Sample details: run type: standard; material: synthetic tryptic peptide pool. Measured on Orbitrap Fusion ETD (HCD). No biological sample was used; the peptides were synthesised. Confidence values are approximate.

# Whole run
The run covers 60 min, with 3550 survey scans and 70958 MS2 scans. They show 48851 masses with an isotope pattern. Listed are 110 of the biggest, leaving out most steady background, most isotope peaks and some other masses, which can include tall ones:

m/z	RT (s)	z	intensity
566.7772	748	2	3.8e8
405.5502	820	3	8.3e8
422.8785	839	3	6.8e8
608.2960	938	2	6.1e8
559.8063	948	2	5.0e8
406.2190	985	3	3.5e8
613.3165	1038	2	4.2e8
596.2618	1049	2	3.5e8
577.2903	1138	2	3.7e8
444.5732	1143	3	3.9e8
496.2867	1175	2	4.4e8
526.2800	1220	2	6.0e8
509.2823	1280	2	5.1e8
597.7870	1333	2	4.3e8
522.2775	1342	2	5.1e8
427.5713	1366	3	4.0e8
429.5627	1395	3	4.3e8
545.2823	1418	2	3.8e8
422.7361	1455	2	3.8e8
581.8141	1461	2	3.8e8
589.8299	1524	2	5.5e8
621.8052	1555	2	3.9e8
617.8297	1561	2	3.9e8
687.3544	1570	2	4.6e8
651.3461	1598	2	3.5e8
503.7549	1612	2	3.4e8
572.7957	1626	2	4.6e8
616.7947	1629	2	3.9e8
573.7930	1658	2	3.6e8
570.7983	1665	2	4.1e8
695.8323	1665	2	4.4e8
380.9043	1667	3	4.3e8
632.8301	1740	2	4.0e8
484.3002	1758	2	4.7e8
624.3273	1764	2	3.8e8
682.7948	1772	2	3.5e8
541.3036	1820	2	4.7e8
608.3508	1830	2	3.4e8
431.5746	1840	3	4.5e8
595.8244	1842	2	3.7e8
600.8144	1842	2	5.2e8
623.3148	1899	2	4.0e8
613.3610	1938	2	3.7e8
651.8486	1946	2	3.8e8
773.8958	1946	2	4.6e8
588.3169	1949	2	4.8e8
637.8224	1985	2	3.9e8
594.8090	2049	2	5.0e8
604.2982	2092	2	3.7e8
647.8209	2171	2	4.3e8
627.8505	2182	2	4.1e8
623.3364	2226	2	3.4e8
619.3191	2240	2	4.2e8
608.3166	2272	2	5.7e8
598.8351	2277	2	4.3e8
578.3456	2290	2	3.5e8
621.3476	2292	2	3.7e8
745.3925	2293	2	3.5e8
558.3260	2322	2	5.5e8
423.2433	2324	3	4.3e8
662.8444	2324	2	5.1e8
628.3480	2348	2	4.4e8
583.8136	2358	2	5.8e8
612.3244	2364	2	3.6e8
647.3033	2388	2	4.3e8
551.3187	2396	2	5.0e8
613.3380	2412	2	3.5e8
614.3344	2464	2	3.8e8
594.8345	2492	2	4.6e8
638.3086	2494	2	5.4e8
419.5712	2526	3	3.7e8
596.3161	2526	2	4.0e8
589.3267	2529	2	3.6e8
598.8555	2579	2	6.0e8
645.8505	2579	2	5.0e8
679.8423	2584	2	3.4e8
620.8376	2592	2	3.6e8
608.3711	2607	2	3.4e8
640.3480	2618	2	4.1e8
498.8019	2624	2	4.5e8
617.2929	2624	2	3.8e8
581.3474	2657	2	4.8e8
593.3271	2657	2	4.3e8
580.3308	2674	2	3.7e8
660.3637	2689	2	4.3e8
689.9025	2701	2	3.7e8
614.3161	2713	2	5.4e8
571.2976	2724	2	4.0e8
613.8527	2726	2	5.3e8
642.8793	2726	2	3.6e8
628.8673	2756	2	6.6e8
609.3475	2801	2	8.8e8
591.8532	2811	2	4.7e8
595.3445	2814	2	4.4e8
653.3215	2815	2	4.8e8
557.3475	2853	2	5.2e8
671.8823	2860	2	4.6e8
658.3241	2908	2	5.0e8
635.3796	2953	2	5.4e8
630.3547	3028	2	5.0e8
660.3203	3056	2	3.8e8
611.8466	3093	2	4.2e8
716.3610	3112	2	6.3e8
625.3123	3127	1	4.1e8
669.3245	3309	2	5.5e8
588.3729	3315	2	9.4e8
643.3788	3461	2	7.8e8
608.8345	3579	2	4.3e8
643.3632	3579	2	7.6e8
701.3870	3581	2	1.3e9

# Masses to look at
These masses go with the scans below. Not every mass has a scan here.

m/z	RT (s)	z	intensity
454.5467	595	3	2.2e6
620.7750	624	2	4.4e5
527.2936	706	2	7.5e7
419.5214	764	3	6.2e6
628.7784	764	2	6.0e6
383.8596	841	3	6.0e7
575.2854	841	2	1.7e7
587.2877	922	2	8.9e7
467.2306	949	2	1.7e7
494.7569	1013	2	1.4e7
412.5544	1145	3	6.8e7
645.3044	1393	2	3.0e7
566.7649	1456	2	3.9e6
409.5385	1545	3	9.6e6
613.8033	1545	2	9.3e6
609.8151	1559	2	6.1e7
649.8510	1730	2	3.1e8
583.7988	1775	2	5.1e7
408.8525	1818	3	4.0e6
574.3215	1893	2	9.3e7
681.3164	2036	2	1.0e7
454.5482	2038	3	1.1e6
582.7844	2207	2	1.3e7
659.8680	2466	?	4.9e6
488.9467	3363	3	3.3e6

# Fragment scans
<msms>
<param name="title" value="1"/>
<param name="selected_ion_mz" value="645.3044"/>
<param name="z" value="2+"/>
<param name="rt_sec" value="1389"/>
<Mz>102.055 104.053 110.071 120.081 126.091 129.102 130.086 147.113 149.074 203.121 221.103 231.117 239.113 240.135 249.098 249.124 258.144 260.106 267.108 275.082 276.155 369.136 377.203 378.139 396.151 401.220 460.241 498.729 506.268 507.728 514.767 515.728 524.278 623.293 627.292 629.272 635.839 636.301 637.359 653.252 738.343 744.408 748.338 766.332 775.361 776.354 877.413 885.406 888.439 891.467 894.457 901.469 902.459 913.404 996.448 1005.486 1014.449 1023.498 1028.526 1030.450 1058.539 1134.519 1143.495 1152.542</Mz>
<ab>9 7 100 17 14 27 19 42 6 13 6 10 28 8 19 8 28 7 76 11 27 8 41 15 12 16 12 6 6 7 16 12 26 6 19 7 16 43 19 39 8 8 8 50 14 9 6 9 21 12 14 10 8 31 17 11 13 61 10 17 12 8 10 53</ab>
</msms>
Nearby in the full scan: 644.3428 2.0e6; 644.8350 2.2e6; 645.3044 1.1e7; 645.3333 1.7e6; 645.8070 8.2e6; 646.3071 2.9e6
Identified fragments: 147.113 -> y1 | 276.155 -> y2 | 377.203 -> y3 | 637.359 -> y5 | 894.457 -> y7 | 1023.498 -> y8 | 1152.542 -> y9 | 267.108 -> b2 | 396.151 -> b3 | 653.252 -> b5 | 766.332 -> b6 | 913.404 -> b7 | 1014.449 -> b8 | 507.728 -> b8 2+ | 1143.495 -> b9 | 129.102 -> y1-H2O | 130.086 -> y1-NH3 | 258.144 -> y2-H2O | 506.268 -> y4-H2O | 1005.486 -> y8-H2O | 249.098 -> b2-H2O | 378.139 -> b3-H2O | 996.448 -> b8-H2O | 498.729 -> b8-H2O 2+ | 239.113 -> a2 | 738.343 -> a6 | 885.406 -> a7 | 636.301 -> precursor-H2O 2+ | 231.117 -> int(FT-H2O) | 249.124 -> int(FT) | 102.055 -> Imm-E | 110.071 -> Imm-H | 120.081 -> Imm-F
Candidate: HEEQELFTEK 0.99

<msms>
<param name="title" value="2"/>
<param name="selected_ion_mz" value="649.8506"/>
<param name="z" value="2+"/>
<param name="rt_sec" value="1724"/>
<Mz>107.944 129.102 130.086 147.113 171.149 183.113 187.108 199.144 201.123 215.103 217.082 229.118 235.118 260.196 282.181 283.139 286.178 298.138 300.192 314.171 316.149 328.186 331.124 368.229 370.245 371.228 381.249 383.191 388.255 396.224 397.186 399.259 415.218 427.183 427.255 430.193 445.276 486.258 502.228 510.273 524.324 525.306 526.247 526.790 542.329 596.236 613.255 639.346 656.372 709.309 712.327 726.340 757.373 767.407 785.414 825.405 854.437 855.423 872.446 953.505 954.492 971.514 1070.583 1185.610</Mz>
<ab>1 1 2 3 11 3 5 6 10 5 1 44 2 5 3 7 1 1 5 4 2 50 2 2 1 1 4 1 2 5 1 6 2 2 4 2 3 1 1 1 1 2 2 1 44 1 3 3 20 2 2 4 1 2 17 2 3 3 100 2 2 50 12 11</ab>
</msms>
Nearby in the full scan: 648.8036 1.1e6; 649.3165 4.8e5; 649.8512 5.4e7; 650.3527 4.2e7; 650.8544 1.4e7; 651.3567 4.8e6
Identified fragments: 147.113 -> y1 | 260.196 -> y2 | 388.255 -> y3 | 445.276 -> y4 | 542.329 -> y5 | 656.372 -> y6 | 785.414 -> y7 | 872.446 -> y8 | 971.514 -> y9 | 486.258 -> y9 2+ | 1070.583 -> y10 | 1185.610 -> y11 | 229.118 -> b2 | 328.186 -> b3 | 427.255 -> b4 | 757.373 -> b7 | 129.102 -> y1-H2O | 130.086 -> y1-NH3 | 370.245 -> y3-H2O | 371.228 -> y3-NH3 | 525.306 -> y5-NH3 | 639.346 -> y6-NH3 | 767.407 -> y7-H2O | 855.423 -> y8-NH3 | 953.505 -> y9-H2O | 954.492 -> y9-NH3 | 526.790 -> y10-H2O 2+ | 201.123 -> a2 | 300.192 -> a3 | 399.259 -> a4 | 171.149 -> int(VV-CO) | 187.108 -> int(VS) | 199.144 -> int(VV) | 215.103 -> int(DV) | 217.082 -> int(SE) | 283.139 -> int(PGQ) | 286.178 -> int(VVS) | 298.138 -> int(VSE-H2O) | 314.171 -> int(DVV) | 316.149 -> int(VSE) | 331.124 -> int(SEN) | 396.224 -> int(PGQI) | 397.186 -> int(NPGQ) | 415.218 -> int(VVSE) | 430.193 -> int(VSEN)
Candidate: IDVVSENPGQIK 0.99

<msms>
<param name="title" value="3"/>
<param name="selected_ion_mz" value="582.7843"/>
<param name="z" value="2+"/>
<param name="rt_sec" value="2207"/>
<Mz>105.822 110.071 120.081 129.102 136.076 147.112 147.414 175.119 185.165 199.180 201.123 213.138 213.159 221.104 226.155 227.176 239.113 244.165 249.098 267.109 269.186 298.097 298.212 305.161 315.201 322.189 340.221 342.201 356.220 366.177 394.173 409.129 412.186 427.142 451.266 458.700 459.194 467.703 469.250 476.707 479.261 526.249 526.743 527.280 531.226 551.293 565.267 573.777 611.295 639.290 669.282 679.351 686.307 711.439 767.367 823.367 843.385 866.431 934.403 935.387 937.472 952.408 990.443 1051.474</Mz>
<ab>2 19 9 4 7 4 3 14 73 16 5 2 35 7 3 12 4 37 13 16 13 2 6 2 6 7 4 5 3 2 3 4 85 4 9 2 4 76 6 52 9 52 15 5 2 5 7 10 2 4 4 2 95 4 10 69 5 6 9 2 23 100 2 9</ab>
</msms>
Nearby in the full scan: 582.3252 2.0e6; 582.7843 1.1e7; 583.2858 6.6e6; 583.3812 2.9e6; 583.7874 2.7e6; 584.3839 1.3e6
Identified fragments: 175.119 -> y1 | 322.189 -> y2 | 469.250 -> y3 | 686.307 -> y5 | 823.367 -> y6 | 412.186 -> y6 2+ | 952.408 -> y7 | 476.707 -> y7 2+ | 1051.474 -> y8 | 213.159 -> b2 | 342.201 -> b3 | 479.261 -> b4 | 639.290 -> b5 | 843.385 -> b7 | 990.443 -> b8 | 305.161 -> y2-NH3 | 669.282 -> y5-NH3 | 934.403 -> y7-H2O | 935.387 -> y7-NH3 | 467.703 -> y7-H2O 2+ | 185.165 -> a2 | 451.266 -> a4 | 611.295 -> a5 | 573.777 -> precursor-H2O 2+ | 239.113 -> int(EH-CO) | 249.098 -> int(EH-H2O) | 267.109 -> int(EH) | 298.097 -> int(HC[+57.0215]) | 366.177 -> int(VEH) | 409.129 -> int(EHC[+57.0215]-H2O) | 427.142 -> int(EHC[+57.0215]) | 110.071 -> Imm-H | 120.081 -> Imm-F
Candidate: LVEHC[+57.0215]GFFR 0.99

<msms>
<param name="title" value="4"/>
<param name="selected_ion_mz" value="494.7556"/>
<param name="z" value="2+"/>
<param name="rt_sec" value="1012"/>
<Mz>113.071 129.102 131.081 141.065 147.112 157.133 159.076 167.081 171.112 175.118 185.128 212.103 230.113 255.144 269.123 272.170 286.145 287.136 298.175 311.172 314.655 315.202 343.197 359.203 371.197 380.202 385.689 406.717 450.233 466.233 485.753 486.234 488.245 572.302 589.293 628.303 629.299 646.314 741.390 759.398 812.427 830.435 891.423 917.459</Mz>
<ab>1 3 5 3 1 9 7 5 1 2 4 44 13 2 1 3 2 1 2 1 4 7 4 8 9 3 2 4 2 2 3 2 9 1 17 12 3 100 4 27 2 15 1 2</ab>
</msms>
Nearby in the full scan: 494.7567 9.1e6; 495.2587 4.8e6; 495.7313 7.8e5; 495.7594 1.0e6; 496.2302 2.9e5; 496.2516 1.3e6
Identified fragments: 175.118 -> y1 | 272.170 -> y2 | 359.203 -> y3 | 488.245 -> y4 | 589.293 -> y5 | 646.314 -> y6 | 759.398 -> y7 | 380.202 -> y7 2+ | 830.435 -> y8 | 917.459 -> y9 | 159.076 -> b2 | 230.113 -> b3 | 343.197 -> b4 | 255.144 -> y2-NH3 | 286.145 -> y5-H2O 2+ | 628.303 -> y6-H2O | 314.655 -> y6-H2O 2+ | 741.390 -> y7-H2O | 371.197 -> y7-H2O 2+ | 812.427 -> y8-H2O | 406.717 -> y8-H2O 2+ | 450.233 -> y9-H2O 2+ | 141.065 -> b2-H2O | 212.103 -> b3-H2O | 131.081 -> a2 | 315.202 -> a4 | 485.753 -> precursor-H2O 2+ | 157.133 -> int(AL-CO) | 171.112 -> int(LG) | 185.128 -> int(AL) | 629.299 -> y6-H2O 13C
Candidate: ASALGTESPR 0.99

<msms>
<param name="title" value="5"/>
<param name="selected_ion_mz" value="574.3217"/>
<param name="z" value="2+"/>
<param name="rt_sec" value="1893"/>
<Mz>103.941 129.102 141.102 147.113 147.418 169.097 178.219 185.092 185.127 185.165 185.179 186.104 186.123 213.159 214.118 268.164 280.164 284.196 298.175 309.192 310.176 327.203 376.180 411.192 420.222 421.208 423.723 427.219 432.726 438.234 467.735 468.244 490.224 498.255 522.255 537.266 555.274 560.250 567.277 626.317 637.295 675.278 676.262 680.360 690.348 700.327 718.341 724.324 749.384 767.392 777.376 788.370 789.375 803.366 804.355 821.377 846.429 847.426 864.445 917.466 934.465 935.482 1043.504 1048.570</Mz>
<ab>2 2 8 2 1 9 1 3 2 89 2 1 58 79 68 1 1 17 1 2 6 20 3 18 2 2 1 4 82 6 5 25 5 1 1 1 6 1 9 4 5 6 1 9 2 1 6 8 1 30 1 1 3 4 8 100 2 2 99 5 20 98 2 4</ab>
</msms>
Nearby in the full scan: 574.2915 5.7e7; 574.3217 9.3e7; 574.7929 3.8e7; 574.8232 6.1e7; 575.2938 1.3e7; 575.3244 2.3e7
Identified fragments: 147.113 -> y1 | 310.176 -> y2 | 438.234 -> y3 | 567.277 -> y4 | 680.360 -> y5 | 767.392 -> y6 | 864.445 -> y7 | 432.726 -> y7 2+ | 935.482 -> y8 | 468.244 -> y8 2+ | 1048.570 -> y9 | 213.159 -> b2 | 284.196 -> b3 | 129.102 -> y1-H2O | 420.222 -> y3-H2O | 421.208 -> y3-NH3 | 749.384 -> y6-H2O | 846.429 -> y7-H2O | 847.426 -> y7-NH3 | 423.723 -> y7-H2O 2+ | 917.466 -> y8-H2O | 185.165 -> a2 | 141.102 -> int(AP-CO) | 169.097 -> int(AP) | 185.092 -> int(PS) | 185.127 -> int(IA) | 280.164 -> int(PSL-H2O) | 298.175 -> int(PSL) | 427.219 -> int(PSLE) | 555.274 -> int(PSLEQ) | 718.341 -> int(PSLEQY)
Candidate: VIAPSLEQYK 0.99

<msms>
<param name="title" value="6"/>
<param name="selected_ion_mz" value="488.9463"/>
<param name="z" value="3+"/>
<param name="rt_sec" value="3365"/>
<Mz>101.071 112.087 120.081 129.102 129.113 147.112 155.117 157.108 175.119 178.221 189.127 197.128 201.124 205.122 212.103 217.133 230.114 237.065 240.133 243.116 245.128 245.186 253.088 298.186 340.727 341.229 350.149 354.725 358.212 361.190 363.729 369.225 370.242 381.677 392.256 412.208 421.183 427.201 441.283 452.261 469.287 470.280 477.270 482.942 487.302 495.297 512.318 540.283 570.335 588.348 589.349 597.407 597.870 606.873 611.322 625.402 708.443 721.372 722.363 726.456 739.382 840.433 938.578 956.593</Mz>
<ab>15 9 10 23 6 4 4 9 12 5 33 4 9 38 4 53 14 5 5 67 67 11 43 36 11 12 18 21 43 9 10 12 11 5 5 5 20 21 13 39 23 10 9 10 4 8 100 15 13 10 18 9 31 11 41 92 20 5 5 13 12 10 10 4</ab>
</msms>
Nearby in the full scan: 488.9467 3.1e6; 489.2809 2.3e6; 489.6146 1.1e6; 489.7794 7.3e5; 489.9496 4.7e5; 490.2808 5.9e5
Identified fragments: 147.112 -> y1 | 341.229 -> b3 | 469.287 -> b4 | 129.102 -> y1-H2O | 722.363 -> y7-NH3 | 452.261 -> b4-NH3 | 101.071 -> a1 | 441.283 -> a4 | 482.942 -> precursor-H2O 3+ | 120.081 -> Imm-F
Candidate: QVLQKEGALGFFK 0.45; alternatively other 0.55

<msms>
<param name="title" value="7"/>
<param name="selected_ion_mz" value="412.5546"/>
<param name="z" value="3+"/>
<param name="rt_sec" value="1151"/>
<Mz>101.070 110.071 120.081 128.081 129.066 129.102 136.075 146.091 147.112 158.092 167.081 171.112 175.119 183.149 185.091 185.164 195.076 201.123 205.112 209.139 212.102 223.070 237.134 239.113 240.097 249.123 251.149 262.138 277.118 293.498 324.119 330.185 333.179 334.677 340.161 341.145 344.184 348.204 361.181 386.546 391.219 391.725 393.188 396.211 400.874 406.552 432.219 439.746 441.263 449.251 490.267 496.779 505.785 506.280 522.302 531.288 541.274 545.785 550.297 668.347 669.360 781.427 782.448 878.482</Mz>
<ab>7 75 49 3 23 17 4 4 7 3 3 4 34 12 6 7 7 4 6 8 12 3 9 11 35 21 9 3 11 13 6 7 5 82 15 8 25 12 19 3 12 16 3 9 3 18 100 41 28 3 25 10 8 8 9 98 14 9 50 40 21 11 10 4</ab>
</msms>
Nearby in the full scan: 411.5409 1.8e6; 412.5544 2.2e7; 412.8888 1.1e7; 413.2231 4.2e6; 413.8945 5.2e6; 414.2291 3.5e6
Identified fragments: 175.119 -> y1 | 361.181 -> y3 | 432.219 -> y4 | 531.288 -> y5 | 668.347 -> y6 | 334.677 -> y6 2+ | 781.427 -> y7 | 391.219 -> y7 2+ | 878.482 -> y8 | 439.746 -> y8 2+ | 293.498 -> y8 3+ | 490.267 -> y9 2+ | 158.092 -> y1-NH3 | 545.785 -> y10-NH3 2+ | 239.113 -> b2-H2O | 240.097 -> b2-NH3 | 340.161 -> b3-H2O | 341.145 -> b3-NH3 | 550.297 -> b5-H2O | 344.184 -> b6-H2O 2+ | 101.070 -> a1 | 406.552 -> precursor-H2O 3+ | 171.112 -> int(VA) | 209.139 -> int(HV-CO) | 237.134 -> int(HV) | 251.149 -> int(LH) | 348.204 -> int(PLH) | 449.251 -> int(TPLH) | 110.071 -> Imm-H | 669.360 -> y6 13C
Candidate: QQTPLHVAADR 0.99

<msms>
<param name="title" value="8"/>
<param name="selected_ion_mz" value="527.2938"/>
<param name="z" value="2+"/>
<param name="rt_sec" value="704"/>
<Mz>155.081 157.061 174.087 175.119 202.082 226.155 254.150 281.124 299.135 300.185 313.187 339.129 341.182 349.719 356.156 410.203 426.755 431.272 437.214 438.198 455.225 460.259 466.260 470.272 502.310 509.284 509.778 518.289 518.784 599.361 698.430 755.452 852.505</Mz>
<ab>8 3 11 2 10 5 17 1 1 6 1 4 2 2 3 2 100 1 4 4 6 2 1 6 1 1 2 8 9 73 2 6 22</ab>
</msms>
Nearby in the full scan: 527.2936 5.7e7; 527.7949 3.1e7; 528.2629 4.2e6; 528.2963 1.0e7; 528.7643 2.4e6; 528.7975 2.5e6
Identified fragments: 175.119 -> y1 | 431.272 -> y4 | 502.310 -> y5 | 599.361 -> y6 | 300.185 -> y6 2+ | 698.430 -> y7 | 349.719 -> y7 2+ | 755.452 -> y8 | 852.505 -> y9 | 426.755 -> y9 2+ | 470.272 -> y10 2+ | 202.082 -> b2 | 299.135 -> b3 | 356.156 -> b4 | 455.225 -> b5 | 281.124 -> b3-H2O | 339.129 -> b4-NH3 | 437.214 -> b5-H2O | 438.198 -> b5-NH3 | 174.087 -> a2 | 518.289 -> precursor-H2O 2+ | 518.784 -> precursor-NH3 2+ | 155.081 -> int(PG) | 254.150 -> int(PGV) | 341.182 -> int(SPGV)
Candidate: NSPGVPAGAKR 0.99

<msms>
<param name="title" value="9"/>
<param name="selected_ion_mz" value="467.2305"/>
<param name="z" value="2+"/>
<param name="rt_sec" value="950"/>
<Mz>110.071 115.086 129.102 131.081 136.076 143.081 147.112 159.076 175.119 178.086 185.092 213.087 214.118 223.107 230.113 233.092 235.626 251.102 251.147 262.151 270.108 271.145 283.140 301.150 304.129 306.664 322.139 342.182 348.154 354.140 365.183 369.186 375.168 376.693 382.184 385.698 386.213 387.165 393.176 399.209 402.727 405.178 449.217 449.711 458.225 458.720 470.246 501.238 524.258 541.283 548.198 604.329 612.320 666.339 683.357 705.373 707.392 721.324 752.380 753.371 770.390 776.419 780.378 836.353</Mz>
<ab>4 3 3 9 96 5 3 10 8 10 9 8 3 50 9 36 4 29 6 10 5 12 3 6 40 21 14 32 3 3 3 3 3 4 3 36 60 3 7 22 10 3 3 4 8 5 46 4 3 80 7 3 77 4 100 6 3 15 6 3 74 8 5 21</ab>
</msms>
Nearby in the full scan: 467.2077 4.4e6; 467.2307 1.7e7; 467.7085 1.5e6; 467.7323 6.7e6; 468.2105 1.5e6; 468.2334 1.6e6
Identified fragments: 175.119 -> y1 | 262.151 -> y2 | 399.209 -> y3 | 470.246 -> y4 | 235.626 -> y4 2+ | 541.283 -> y5 | 271.145 -> y5 2+ | 612.320 -> y6 | 306.664 -> y6 2+ | 683.357 -> y7 | 342.182 -> y7 2+ | 770.390 -> y8 | 385.698 -> y8 2+ | 251.102 -> b2 | 322.139 -> b3 | 393.176 -> b4 | 382.184 -> y3-NH3 | 524.258 -> y5-NH3 | 752.380 -> y8-H2O | 376.693 -> y8-H2O 2+ | 233.092 -> b2-H2O | 304.129 -> b3-H2O | 375.168 -> b4-H2O | 223.107 -> a2 | 365.183 -> a4 | 458.225 -> precursor-H2O 2+ | 458.720 -> precursor-NH3 2+ | 115.086 -> int(AA-CO) | 131.081 -> int(SA-CO) | 143.081 -> int(AA) | 159.076 -> int(SA) | 214.118 -> int(AAA) | 230.113 -> int(SAA) | 301.150 -> int(SAAA) | 110.071 -> Imm-H | 136.076 -> Imm-Y | 753.371 -> y8-H2O 13C
Candidate: YSAAAAHSR 0.99

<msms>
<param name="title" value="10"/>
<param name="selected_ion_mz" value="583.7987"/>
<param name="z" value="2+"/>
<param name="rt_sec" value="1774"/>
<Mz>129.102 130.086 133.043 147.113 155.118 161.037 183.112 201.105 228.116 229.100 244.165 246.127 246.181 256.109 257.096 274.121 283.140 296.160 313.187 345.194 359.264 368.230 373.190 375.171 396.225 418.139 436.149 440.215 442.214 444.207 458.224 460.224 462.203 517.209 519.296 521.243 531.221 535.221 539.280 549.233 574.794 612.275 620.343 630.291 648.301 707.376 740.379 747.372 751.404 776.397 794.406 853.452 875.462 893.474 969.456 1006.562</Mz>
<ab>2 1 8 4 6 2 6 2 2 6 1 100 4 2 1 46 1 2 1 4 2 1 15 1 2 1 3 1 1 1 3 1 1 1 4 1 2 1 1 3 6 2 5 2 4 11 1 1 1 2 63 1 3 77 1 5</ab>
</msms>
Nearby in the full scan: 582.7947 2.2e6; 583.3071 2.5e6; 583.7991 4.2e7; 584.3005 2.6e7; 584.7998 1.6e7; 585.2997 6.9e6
Identified fragments: 147.113 -> y1 | 246.181 -> y2 | 359.264 -> y3 | 519.296 -> y4 | 620.343 -> y5 | 707.376 -> y6 | 794.406 -> y7 | 893.474 -> y8 | 1006.562 -> y9 | 274.121 -> b2 | 373.190 -> b3 | 460.224 -> b4 | 648.301 -> b6 | 129.102 -> y1-H2O | 130.086 -> y1-NH3 | 776.397 -> y7-H2O | 875.462 -> y8-H2O | 256.109 -> b2-H2O | 442.214 -> b4-H2O | 630.291 -> b6-H2O | 133.043 -> a1 | 246.127 -> a2 | 345.194 -> a3 | 574.794 -> precursor-H2O 2+ | 375.171 -> int(TC[+57.0215]I) | 436.149 -> int(SSTC[+57.0215]) | 462.203 -> int(STC[+57.0215]I)
Candidate: C[+57.0215]LVSSTC[+57.0215]IVK 0.99

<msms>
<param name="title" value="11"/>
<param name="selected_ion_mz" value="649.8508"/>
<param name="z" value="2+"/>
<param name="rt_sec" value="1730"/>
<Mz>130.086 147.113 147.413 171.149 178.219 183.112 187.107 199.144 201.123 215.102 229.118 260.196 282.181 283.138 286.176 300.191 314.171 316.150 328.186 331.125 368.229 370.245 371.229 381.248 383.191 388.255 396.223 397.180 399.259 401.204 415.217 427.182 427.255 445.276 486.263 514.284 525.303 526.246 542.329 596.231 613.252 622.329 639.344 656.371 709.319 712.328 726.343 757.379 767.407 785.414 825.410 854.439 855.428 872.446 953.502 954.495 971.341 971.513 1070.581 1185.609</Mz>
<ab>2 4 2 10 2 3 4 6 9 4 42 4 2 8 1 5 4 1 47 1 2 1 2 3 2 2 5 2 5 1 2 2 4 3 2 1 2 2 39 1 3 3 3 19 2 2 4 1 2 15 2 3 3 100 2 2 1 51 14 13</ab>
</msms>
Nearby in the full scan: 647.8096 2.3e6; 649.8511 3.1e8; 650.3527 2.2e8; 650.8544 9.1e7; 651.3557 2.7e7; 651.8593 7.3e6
Same precursor as scan 2 and at about the same time. The peaks in common include scan 2's y5, y6, y7, y8, y9, y9 2+, y10 and y11.
Identified fragments: 147.113 -> y1 | 260.196 -> y2 | 388.255 -> y3 | 445.276 -> y4 | 542.329 -> y5 | 656.371 -> y6 | 785.414 -> y7 | 872.446 -> y8 | 971.513 -> y9 | 486.263 -> y9 2+ | 1070.581 -> y10 | 1185.609 -> y11 | 229.118 -> b2 | 328.186 -> b3 | 427.255 -> b4 | 514.284 -> b5 | 757.379 -> b7 | 130.086 -> y1-NH3 | 370.245 -> y3-H2O | 371.229 -> y3-NH3 | 525.303 -> y5-NH3 | 639.344 -> y6-NH3 | 767.407 -> y7-H2O | 953.502 -> y9-H2O | 954.495 -> y9-NH3 | 201.123 -> a2 | 300.191 -> a3 | 399.259 -> a4 | 171.149 -> int(VV-CO) | 187.107 -> int(VS) | 199.144 -> int(VV) | 215.102 -> int(DV) | 283.138 -> int(PGQ) | 286.176 -> int(VVS) | 314.171 -> int(DVV) | 316.150 -> int(VSE) | 331.125 -> int(SEN) | 396.223 -> int(PGQI) | 397.180 -> int(NPGQ) | 401.204 -> int(DVVS) | 415.217 -> int(VVSE)
Candidate: IDVVSENPGQIK 0.99

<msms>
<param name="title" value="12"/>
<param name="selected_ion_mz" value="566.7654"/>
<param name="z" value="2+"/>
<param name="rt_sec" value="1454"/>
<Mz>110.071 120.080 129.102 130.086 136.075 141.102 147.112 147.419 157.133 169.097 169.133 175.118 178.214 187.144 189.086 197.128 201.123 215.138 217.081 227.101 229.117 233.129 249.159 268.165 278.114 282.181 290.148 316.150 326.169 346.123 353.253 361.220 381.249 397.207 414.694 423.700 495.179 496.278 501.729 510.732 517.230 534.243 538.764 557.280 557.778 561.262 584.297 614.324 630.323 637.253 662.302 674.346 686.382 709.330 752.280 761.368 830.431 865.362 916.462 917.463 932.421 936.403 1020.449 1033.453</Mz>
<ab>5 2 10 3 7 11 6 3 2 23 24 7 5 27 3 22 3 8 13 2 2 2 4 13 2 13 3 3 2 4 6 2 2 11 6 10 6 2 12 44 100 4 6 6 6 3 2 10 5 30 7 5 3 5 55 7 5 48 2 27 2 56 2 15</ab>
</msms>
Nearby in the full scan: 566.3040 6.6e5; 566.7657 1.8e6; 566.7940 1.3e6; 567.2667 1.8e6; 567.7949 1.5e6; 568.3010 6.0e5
Identified fragments: 175.118 -> y1 | 495.179 -> y3 | 637.253 -> y5 | 752.280 -> y6 | 865.362 -> y7 | 936.403 -> y8 | 1033.453 -> y9 | 517.230 -> y9 2+ | 197.128 -> b2 | 268.165 -> b3 | 381.249 -> b4 | 496.278 -> b5 | 169.133 -> a2 | 353.253 -> a4 | 141.102 -> int(PA-CO) | 169.097 -> int(PA) | 201.123 -> int(LD-CO) | 229.117 -> int(LD) | 282.181 -> int(PAL) | 397.207 -> int(PALD)
Candidate: VPALDAAC[+57.0215]C[+57.0215]R 0.99

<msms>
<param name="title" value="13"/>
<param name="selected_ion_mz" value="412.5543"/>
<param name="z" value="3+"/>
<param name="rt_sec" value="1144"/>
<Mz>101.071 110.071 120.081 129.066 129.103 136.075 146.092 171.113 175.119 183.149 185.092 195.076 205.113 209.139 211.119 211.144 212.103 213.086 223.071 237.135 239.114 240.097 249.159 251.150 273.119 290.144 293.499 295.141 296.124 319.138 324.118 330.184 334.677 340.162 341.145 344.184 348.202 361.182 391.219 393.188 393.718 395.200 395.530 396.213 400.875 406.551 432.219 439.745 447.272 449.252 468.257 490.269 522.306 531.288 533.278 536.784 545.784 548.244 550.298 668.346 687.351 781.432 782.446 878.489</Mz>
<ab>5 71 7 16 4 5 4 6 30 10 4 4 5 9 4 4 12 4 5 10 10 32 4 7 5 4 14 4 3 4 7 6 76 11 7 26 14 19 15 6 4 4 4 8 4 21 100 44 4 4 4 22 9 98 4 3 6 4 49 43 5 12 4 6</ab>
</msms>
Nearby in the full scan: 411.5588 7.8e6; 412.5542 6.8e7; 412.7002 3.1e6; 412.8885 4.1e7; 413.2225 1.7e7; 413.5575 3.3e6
Same precursor as scan 7 and at about the same time. Shared peaks include that scan's y6, y6 2+, y7, y7 2+, y8, y8 2+, y8 3+ and y9 2+.
Identified fragments: 175.119 -> y1 | 290.144 -> y2 | 361.182 -> y3 | 432.219 -> y4 | 531.288 -> y5 | 668.346 -> y6 | 334.677 -> y6 2+ | 781.432 -> y7 | 391.219 -> y7 2+ | 878.489 -> y8 | 439.745 -> y8 2+ | 293.499 -> y8 3+ | 490.269 -> y9 2+ | 273.119 -> y2-NH3 | 545.784 -> y10-NH3 2+ | 239.114 -> b2-H2O | 240.097 -> b2-NH3 | 340.162 -> b3-H2O | 341.145 -> b3-NH3 | 550.298 -> b5-H2O | 687.351 -> b6-H2O | 344.184 -> b6-H2O 2+ | 393.718 -> b7-H2O 2+ | 101.071 -> a1 | 406.551 -> precursor-H2O 3+ | 171.113 -> int(VA) | 183.149 -> int(PL-CO) | 209.139 -> int(HV-CO) | 211.144 -> int(PL) | 237.135 -> int(HV) | 251.150 -> int(LH) | 348.202 -> int(PLH) | 447.272 -> int(PLHV) | 449.252 -> int(TPLH) | 110.071 -> Imm-H | 782.446 -> y7 13C
Candidate: QQTPLHVAADR 0.99

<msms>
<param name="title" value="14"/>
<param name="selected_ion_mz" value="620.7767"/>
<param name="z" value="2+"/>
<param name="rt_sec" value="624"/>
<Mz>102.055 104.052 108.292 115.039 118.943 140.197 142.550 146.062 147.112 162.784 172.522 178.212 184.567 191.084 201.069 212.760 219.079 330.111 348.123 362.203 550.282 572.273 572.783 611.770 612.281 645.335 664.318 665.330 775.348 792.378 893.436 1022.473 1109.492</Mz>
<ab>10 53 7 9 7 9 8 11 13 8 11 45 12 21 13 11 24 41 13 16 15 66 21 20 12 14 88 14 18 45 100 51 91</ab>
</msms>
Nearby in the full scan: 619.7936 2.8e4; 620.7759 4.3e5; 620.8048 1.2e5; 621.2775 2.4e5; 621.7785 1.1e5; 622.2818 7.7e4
Identified fragments: 147.112 -> y1 | 362.203 -> y3 | 550.282 -> y5 | 664.318 -> y6 | 792.378 -> y7 | 893.436 -> y8 | 1022.473 -> y9 | 1109.492 -> y10 | 219.079 -> b2 | 348.123 -> b3 | 775.348 -> y7-NH3 | 201.069 -> b2-H2O | 330.111 -> b3-H2O | 191.084 -> a2 | 611.770 -> precursor-H2O 2+ | 102.055 -> Imm-E | 104.052 -> Imm-M | 612.281 -> precursor-H2O 2+ 13C | 665.330 -> y6 13C
Candidate: MSETQNSTSQK 0.99

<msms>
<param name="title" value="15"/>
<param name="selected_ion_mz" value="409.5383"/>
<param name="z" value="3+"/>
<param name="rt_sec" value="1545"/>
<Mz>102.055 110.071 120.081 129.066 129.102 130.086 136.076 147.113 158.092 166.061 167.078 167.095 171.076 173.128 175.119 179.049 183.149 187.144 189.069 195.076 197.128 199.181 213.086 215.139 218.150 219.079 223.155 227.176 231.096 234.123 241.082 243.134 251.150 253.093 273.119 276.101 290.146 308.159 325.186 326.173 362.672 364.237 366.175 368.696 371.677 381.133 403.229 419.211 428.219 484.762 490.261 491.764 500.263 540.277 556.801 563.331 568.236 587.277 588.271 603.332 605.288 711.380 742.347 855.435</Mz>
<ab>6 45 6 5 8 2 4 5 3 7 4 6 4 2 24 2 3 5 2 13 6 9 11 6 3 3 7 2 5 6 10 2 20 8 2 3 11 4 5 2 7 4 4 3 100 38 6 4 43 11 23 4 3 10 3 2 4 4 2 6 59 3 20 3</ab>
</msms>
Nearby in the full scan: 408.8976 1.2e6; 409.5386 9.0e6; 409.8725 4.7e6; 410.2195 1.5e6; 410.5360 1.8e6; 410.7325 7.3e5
Identified fragments: 175.119 -> y1 | 290.146 -> y2 | 403.229 -> y3 | 490.261 -> y4 | 605.288 -> y5 | 742.347 -> y6 | 371.677 -> y6 2+ | 855.435 -> y7 | 428.219 -> y7 2+ | 484.762 -> y8 2+ | 158.092 -> y1-NH3 | 273.119 -> y2-NH3 | 587.277 -> y5-H2O | 362.672 -> y6-H2O 2+ | 419.211 -> y7-H2O 2+ | 540.277 -> y9-H2O 2+ | 241.082 -> b2-H2O | 102.055 -> a1 | 231.096 -> a2 | 199.181 -> int(IL-CO) | 215.139 -> int(EI-CO) | 223.155 -> int(LH-CO) | 227.176 -> int(IL) | 243.134 -> int(EI) | 251.150 -> int(LH) | 253.093 -> int(HD) | 364.237 -> int(ILH) | 366.175 -> int(LHD) | 110.071 -> Imm-H | 588.271 -> y5-H2O 13C
Candidate: EEILHDSLDR 0.99

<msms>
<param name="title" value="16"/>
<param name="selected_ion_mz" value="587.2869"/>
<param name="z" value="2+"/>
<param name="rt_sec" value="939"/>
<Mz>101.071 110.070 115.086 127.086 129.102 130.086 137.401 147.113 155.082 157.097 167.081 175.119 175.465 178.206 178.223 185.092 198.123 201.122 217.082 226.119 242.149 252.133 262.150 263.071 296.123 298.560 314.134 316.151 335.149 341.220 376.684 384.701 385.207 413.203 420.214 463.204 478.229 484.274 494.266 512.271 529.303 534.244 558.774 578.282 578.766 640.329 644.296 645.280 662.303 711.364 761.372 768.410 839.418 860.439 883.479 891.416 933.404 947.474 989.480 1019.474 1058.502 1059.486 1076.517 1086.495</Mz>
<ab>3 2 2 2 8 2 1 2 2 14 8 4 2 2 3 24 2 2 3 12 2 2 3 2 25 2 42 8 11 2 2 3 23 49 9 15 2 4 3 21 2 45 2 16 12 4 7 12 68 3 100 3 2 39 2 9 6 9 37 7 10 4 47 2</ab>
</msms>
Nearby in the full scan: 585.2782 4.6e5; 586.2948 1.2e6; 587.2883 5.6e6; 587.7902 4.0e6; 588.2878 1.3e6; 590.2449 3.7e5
Identified fragments: 175.119 -> y1 | 335.149 -> y2 | 463.204 -> y3 | 534.244 -> y4 | 662.303 -> y5 | 761.372 -> y6 | 860.439 -> y7 | 989.480 -> y8 | 1076.517 -> y9 | 185.092 -> b2 | 314.134 -> b3 | 413.203 -> b4 | 512.271 -> b5 | 640.329 -> b6 | 711.364 -> b7 | 839.418 -> b8 | 645.280 -> y5-NH3 | 1058.502 -> y9-H2O | 1059.486 -> y9-NH3 | 167.081 -> b2-H2O | 296.123 -> b3-H2O | 157.097 -> a2 | 385.207 -> a4 | 484.274 -> a5 | 578.282 -> precursor-H2O 2+ | 217.082 -> int(SE) | 316.151 -> int(SEV) | 101.071 -> Imm-Q
Candidate: PSEVVQAQC[+57.0215]R 0.99

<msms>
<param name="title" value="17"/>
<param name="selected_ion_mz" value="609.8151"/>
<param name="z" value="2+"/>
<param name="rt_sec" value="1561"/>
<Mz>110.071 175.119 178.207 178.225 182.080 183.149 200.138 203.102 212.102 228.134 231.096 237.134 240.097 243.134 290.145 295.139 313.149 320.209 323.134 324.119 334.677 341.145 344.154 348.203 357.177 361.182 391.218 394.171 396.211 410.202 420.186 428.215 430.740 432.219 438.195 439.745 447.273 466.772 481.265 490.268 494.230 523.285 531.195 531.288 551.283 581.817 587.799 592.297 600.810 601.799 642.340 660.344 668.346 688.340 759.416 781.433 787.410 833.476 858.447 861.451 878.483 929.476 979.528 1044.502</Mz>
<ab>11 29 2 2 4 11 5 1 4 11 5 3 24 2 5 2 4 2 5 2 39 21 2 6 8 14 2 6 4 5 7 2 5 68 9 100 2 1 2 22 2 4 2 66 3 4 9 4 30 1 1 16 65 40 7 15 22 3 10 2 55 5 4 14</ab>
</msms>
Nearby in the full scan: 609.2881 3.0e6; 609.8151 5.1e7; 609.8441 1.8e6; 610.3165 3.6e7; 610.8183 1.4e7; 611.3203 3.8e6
Against scan 13, this peptide measures about 17.03 Da lighter. The peaks in common include that scan's y5, y6, y6 2+, y7, y7 2+, y8, y8 2+ and y9 2+.
Identified fragments: 175.119 -> y1 | 290.145 -> y2 | 361.182 -> y3 | 432.219 -> y4 | 531.288 -> y5 | 668.346 -> y6 | 334.677 -> y6 2+ | 781.433 -> y7 | 391.218 -> y7 2+ | 878.483 -> y8 | 439.745 -> y8 2+ | 979.528 -> y9 | 490.268 -> y9 2+ | 240.097 -> b2 | 341.145 -> b3 | 438.195 -> b4 | 551.283 -> b5 | 688.340 -> b6 | 787.410 -> b7 | 858.447 -> b8 | 929.476 -> b9 | 1044.502 -> b10 | 344.154 -> y3-NH3 | 861.451 -> y8-NH3 | 430.740 -> y8-H2O 2+ | 481.265 -> y9-H2O 2+ | 323.134 -> b3-H2O | 324.119 -> b3-NH3 | 420.186 -> b4-H2O | 212.102 -> a2 | 313.149 -> a3 | 410.202 -> a4 | 523.285 -> a5 | 660.344 -> a6 | 759.416 -> a7 | 600.810 -> precursor-H2O 2+ | 237.134 -> int(HV) | 348.203 -> int(PLH) | 357.177 -> int(VAAD) | 447.273 -> int(PLHV) | 110.071 -> Imm-H
Candidate: [-17.0265]-QQTPLHVAADR 0.99

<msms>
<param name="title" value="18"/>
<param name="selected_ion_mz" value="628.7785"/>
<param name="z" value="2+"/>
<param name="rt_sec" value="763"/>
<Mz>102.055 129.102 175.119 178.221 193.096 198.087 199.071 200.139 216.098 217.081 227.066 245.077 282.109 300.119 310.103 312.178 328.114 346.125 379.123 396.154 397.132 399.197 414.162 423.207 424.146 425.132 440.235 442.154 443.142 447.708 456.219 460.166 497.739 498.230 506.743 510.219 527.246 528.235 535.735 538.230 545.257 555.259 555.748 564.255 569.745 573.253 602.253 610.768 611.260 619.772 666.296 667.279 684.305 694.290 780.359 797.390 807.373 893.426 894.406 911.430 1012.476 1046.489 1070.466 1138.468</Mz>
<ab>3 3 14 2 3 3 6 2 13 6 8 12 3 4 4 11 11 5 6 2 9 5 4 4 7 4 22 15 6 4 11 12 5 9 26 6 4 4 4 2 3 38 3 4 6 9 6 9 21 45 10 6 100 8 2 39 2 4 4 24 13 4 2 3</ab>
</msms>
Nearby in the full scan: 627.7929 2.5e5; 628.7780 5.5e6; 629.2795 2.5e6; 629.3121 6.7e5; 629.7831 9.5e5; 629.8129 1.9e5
Identified fragments: 175.119 -> y1 | 312.178 -> y2 | 440.235 -> y3 | 555.259 -> y4 | 684.305 -> y5 | 797.390 -> y6 | 399.197 -> y6 2+ | 911.430 -> y7 | 456.219 -> y7 2+ | 1012.476 -> y8 | 506.743 -> y8 2+ | 564.255 -> y9 2+ | 245.077 -> b2 | 346.125 -> b3 | 460.166 -> b4 | 573.253 -> b5 | 423.207 -> y3-NH3 | 538.230 -> y4-NH3 | 666.296 -> y5-H2O | 667.279 -> y5-NH3 | 780.359 -> y6-NH3 | 893.426 -> y7-H2O | 894.406 -> y7-NH3 | 447.708 -> y7-NH3 2+ | 497.739 -> y8-H2O 2+ | 498.230 -> y8-NH3 2+ | 555.748 -> y9-NH3 2+ | 227.066 -> b2-H2O | 328.114 -> b3-H2O | 442.154 -> b4-H2O | 443.142 -> b4-NH3 | 102.055 -> a1 | 217.081 -> a2 | 545.257 -> a5 | 619.772 -> precursor-H2O 2+ | 198.087 -> int(TN-H2O) | 216.098 -> int(TN)
Candidate: EDTNIEDQHR 0.99

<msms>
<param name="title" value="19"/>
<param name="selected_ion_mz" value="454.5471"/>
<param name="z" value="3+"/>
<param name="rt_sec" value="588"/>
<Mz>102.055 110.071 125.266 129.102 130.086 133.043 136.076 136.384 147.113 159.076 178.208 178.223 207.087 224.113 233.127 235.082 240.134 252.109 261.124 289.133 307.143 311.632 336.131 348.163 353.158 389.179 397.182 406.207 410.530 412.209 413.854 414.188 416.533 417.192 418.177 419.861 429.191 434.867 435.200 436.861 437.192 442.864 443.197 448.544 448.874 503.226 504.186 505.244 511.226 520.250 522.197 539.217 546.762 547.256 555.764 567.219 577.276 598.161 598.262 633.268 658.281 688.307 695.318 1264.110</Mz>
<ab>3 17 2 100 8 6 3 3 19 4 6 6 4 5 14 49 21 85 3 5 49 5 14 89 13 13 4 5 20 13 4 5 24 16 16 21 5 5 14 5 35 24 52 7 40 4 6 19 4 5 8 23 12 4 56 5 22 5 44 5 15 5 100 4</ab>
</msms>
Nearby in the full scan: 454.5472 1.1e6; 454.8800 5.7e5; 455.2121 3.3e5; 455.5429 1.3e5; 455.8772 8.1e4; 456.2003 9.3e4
Identified fragments: 147.113 -> y1 | 307.143 -> y2 | 435.200 -> y3 | 598.262 -> y4 | 695.318 -> y5 | 348.163 -> y5 2+ | 412.209 -> y6 2+ | 505.244 -> y8 2+ | 555.764 -> y9 2+ | 416.533 -> y10 3+ | 252.109 -> b2 | 353.158 -> b3 | 539.217 -> b5 | 129.102 -> y1-H2O | 130.086 -> y1-NH3 | 289.133 -> y2-H2O | 417.192 -> y3-H2O | 418.177 -> y3-NH3 | 546.762 -> y9-H2O 2+ | 547.256 -> y9-NH3 2+ | 235.082 -> b2-NH3 | 336.131 -> b3-NH3 | 522.197 -> b5-NH3 | 224.113 -> a2 | 511.226 -> a5 | 448.544 -> precursor-H2O 3+ | 448.874 -> precursor-NH3 3+ | 159.076 -> int(TG) | 233.127 -> int(PY-CO) | 261.124 -> int(PY) | 389.179 -> int(PYQ) | 102.055 -> Imm-E | 110.071 -> Imm-H | 133.043 -> Imm-C(cam) | 136.076 -> Imm-Y
Candidate: NHTGEKPYQC[+57.0215]K 0.99

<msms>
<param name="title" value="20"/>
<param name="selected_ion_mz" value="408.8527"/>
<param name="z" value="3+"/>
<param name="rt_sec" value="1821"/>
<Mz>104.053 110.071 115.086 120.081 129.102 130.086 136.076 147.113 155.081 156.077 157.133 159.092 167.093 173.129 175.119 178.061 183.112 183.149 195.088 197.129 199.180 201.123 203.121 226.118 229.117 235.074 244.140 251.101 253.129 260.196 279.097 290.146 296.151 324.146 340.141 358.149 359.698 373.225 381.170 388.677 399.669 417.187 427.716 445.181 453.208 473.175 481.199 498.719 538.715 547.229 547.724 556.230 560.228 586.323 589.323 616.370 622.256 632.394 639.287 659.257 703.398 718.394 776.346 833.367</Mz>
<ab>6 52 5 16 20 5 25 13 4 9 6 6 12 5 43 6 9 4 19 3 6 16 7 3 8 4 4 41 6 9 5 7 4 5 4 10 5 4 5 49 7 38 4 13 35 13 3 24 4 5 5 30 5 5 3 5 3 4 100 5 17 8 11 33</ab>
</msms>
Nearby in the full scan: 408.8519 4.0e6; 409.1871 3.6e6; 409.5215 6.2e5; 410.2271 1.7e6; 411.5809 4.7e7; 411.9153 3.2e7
Identified fragments: 175.119 -> y1 | 290.146 -> y2 | 453.208 -> y3 | 639.287 -> y4 | 776.346 -> y5 | 388.677 -> y5 2+ | 833.367 -> y6 | 417.187 -> y6 2+ | 498.719 -> y7 2+ | 556.230 -> y8 2+ | 229.117 -> b2 | 622.256 -> y4-NH3 | 547.229 -> y8-H2O 2+ | 547.724 -> y8-NH3 2+ | 201.123 -> a2 | 167.093 -> int(GH-CO) | 195.088 -> int(GH) | 251.101 -> int(DY-CO) | 279.097 -> int(DY) | 296.151 -> int(HW-CO) | 324.146 -> int(HW) | 358.149 -> int(YGH) | 381.170 -> int(GHW) | 473.175 -> int(DYGH) | 110.071 -> Imm-H | 136.076 -> Imm-Y | 159.092 -> Imm-W
Candidate: IDYGHWYDR 0.65; alternatively LDYGHWYDR 0.35
I/L variants: identical fragment masses.

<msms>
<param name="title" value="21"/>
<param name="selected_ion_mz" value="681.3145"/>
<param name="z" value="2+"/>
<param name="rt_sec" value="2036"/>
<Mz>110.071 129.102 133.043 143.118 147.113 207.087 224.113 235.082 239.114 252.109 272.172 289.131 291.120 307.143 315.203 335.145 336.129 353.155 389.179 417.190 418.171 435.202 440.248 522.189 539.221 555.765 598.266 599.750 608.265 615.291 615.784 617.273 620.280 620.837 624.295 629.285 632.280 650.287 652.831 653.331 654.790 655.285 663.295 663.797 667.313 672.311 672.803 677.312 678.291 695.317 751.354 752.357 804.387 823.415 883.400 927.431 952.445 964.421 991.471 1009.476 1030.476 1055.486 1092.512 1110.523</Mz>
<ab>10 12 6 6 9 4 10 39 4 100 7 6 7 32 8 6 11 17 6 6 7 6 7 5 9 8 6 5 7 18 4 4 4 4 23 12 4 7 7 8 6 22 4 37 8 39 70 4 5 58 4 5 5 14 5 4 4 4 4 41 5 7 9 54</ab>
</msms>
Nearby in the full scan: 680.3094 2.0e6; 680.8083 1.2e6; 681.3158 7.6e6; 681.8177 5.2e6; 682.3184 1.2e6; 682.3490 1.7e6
Same neutral mass as scan 19, in a different charge state, but 24 min later. The peaks in common include scan 19's b3, b5, y1, y2, y3, y4, y5 and y9 2+.
Identified fragments: 147.113 -> y1 | 307.143 -> y2 | 435.202 -> y3 | 598.266 -> y4 | 695.317 -> y5 | 823.415 -> y6 | 952.445 -> y7 | 1009.476 -> y8 | 1110.523 -> y9 | 555.765 -> y9 2+ | 624.295 -> y10 2+ | 252.109 -> b2 | 353.155 -> b3 | 539.221 -> b5 | 667.313 -> b6 | 927.431 -> b8 | 1055.486 -> b9 | 608.265 -> b10 2+ | 129.102 -> y1-H2O | 289.131 -> y2-H2O | 417.190 -> y3-H2O | 418.171 -> y3-NH3 | 678.291 -> y5-NH3 | 991.471 -> y8-H2O | 1092.512 -> y9-H2O | 615.291 -> y10-H2O 2+ | 615.784 -> y10-NH3 2+ | 235.082 -> b2-NH3 | 335.145 -> b3-H2O | 336.129 -> b3-NH3 | 522.189 -> b5-NH3 | 650.287 -> b6-NH3 | 599.750 -> b10-NH3 2+ | 224.113 -> a2 | 672.311 -> precursor-H2O 2+ | 672.803 -> precursor-NH3 2+ | 239.114 -> int(HT) | 389.179 -> int(PYQ) | 110.071 -> Imm-H | 133.043 -> Imm-C(cam)
Candidate: NHTGEKPYQC[+57.0215]K 0.99

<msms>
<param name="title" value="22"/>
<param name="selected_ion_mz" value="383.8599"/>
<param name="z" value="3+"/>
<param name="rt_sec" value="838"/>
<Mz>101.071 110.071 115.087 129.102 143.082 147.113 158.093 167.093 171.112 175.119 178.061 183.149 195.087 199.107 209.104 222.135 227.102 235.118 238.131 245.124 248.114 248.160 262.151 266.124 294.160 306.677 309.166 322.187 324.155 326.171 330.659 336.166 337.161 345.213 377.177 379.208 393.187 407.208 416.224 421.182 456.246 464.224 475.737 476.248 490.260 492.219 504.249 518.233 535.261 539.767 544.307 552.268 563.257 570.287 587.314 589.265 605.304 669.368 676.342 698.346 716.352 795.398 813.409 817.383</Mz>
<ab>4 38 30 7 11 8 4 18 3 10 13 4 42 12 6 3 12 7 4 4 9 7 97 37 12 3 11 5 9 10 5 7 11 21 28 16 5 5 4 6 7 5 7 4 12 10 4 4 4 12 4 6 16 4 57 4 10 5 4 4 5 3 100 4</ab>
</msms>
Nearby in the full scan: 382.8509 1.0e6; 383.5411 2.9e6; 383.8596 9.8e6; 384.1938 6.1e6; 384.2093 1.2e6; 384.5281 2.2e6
Identified fragments: 175.119 -> y1 | 262.151 -> y2 | 377.177 -> y3 | 490.260 -> y4 | 587.314 -> y5 | 294.160 -> y5 2+ | 716.352 -> y6 | 813.409 -> y7 | 407.208 -> y7 2+ | 475.737 -> y8 2+ | 504.249 -> y9 2+ | 539.767 -> y10 2+ | 143.082 -> b2 | 337.161 -> b4 | 563.257 -> b6 | 330.659 -> b7 2+ | 158.093 -> y1-NH3 | 245.124 -> y2-NH3 | 570.287 -> y5-NH3 | 698.346 -> y6-H2O | 795.398 -> y7-H2O | 115.087 -> a2 | 309.166 -> a4 | 535.261 -> a6 | 167.093 -> int(GH-CO) | 195.087 -> int(GH) | 199.107 -> int(PE-CO) | 227.102 -> int(PE) | 235.118 -> int(HP) | 266.124 -> int(AGH) | 324.155 -> int(PEP) | 326.171 -> int(PLD) | 421.182 -> int(GHPE) | 552.268 -> int(PEPLD) | 110.071 -> Imm-H
Candidate: AAGHPEPLDSR 0.99

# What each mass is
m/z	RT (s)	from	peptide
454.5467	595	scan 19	NHTGEKPYQC[+57.0215]K
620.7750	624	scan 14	MSETQNSTSQK
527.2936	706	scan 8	NSPGVPAGAKR
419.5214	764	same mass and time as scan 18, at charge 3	EDTNIEDQHR
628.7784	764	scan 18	EDTNIEDQHR
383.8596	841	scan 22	AAGHPEPLDSR
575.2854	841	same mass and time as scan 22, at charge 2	AAGHPEPLDSR
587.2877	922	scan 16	PSEVVQAQC[+57.0215]R
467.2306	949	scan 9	YSAAAAHSR
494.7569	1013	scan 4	ASALGTESPR
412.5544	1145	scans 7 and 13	QQTPLHVAADR
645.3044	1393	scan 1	HEEQELFTEK
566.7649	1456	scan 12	VPALDAAC[+57.0215]C[+57.0215]R
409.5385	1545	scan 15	EEILHDSLDR
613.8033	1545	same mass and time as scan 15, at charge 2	EEILHDSLDR
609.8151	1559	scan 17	[-17.0265]-QQTPLHVAADR
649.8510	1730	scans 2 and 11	IDVVSENPGQIK
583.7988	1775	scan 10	C[+57.0215]LVSSTC[+57.0215]IVK
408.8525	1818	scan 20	IDYGHWYDR (I or L uncertain)
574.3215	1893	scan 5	VIAPSLEQYK
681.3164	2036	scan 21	NHTGEKPYQC[+57.0215]K
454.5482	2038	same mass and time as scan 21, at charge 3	NHTGEKPYQC[+57.0215]K
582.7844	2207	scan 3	LVEHC[+57.0215]GFFR
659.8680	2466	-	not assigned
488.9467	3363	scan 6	QVLQKEGALGFFK (only a guess)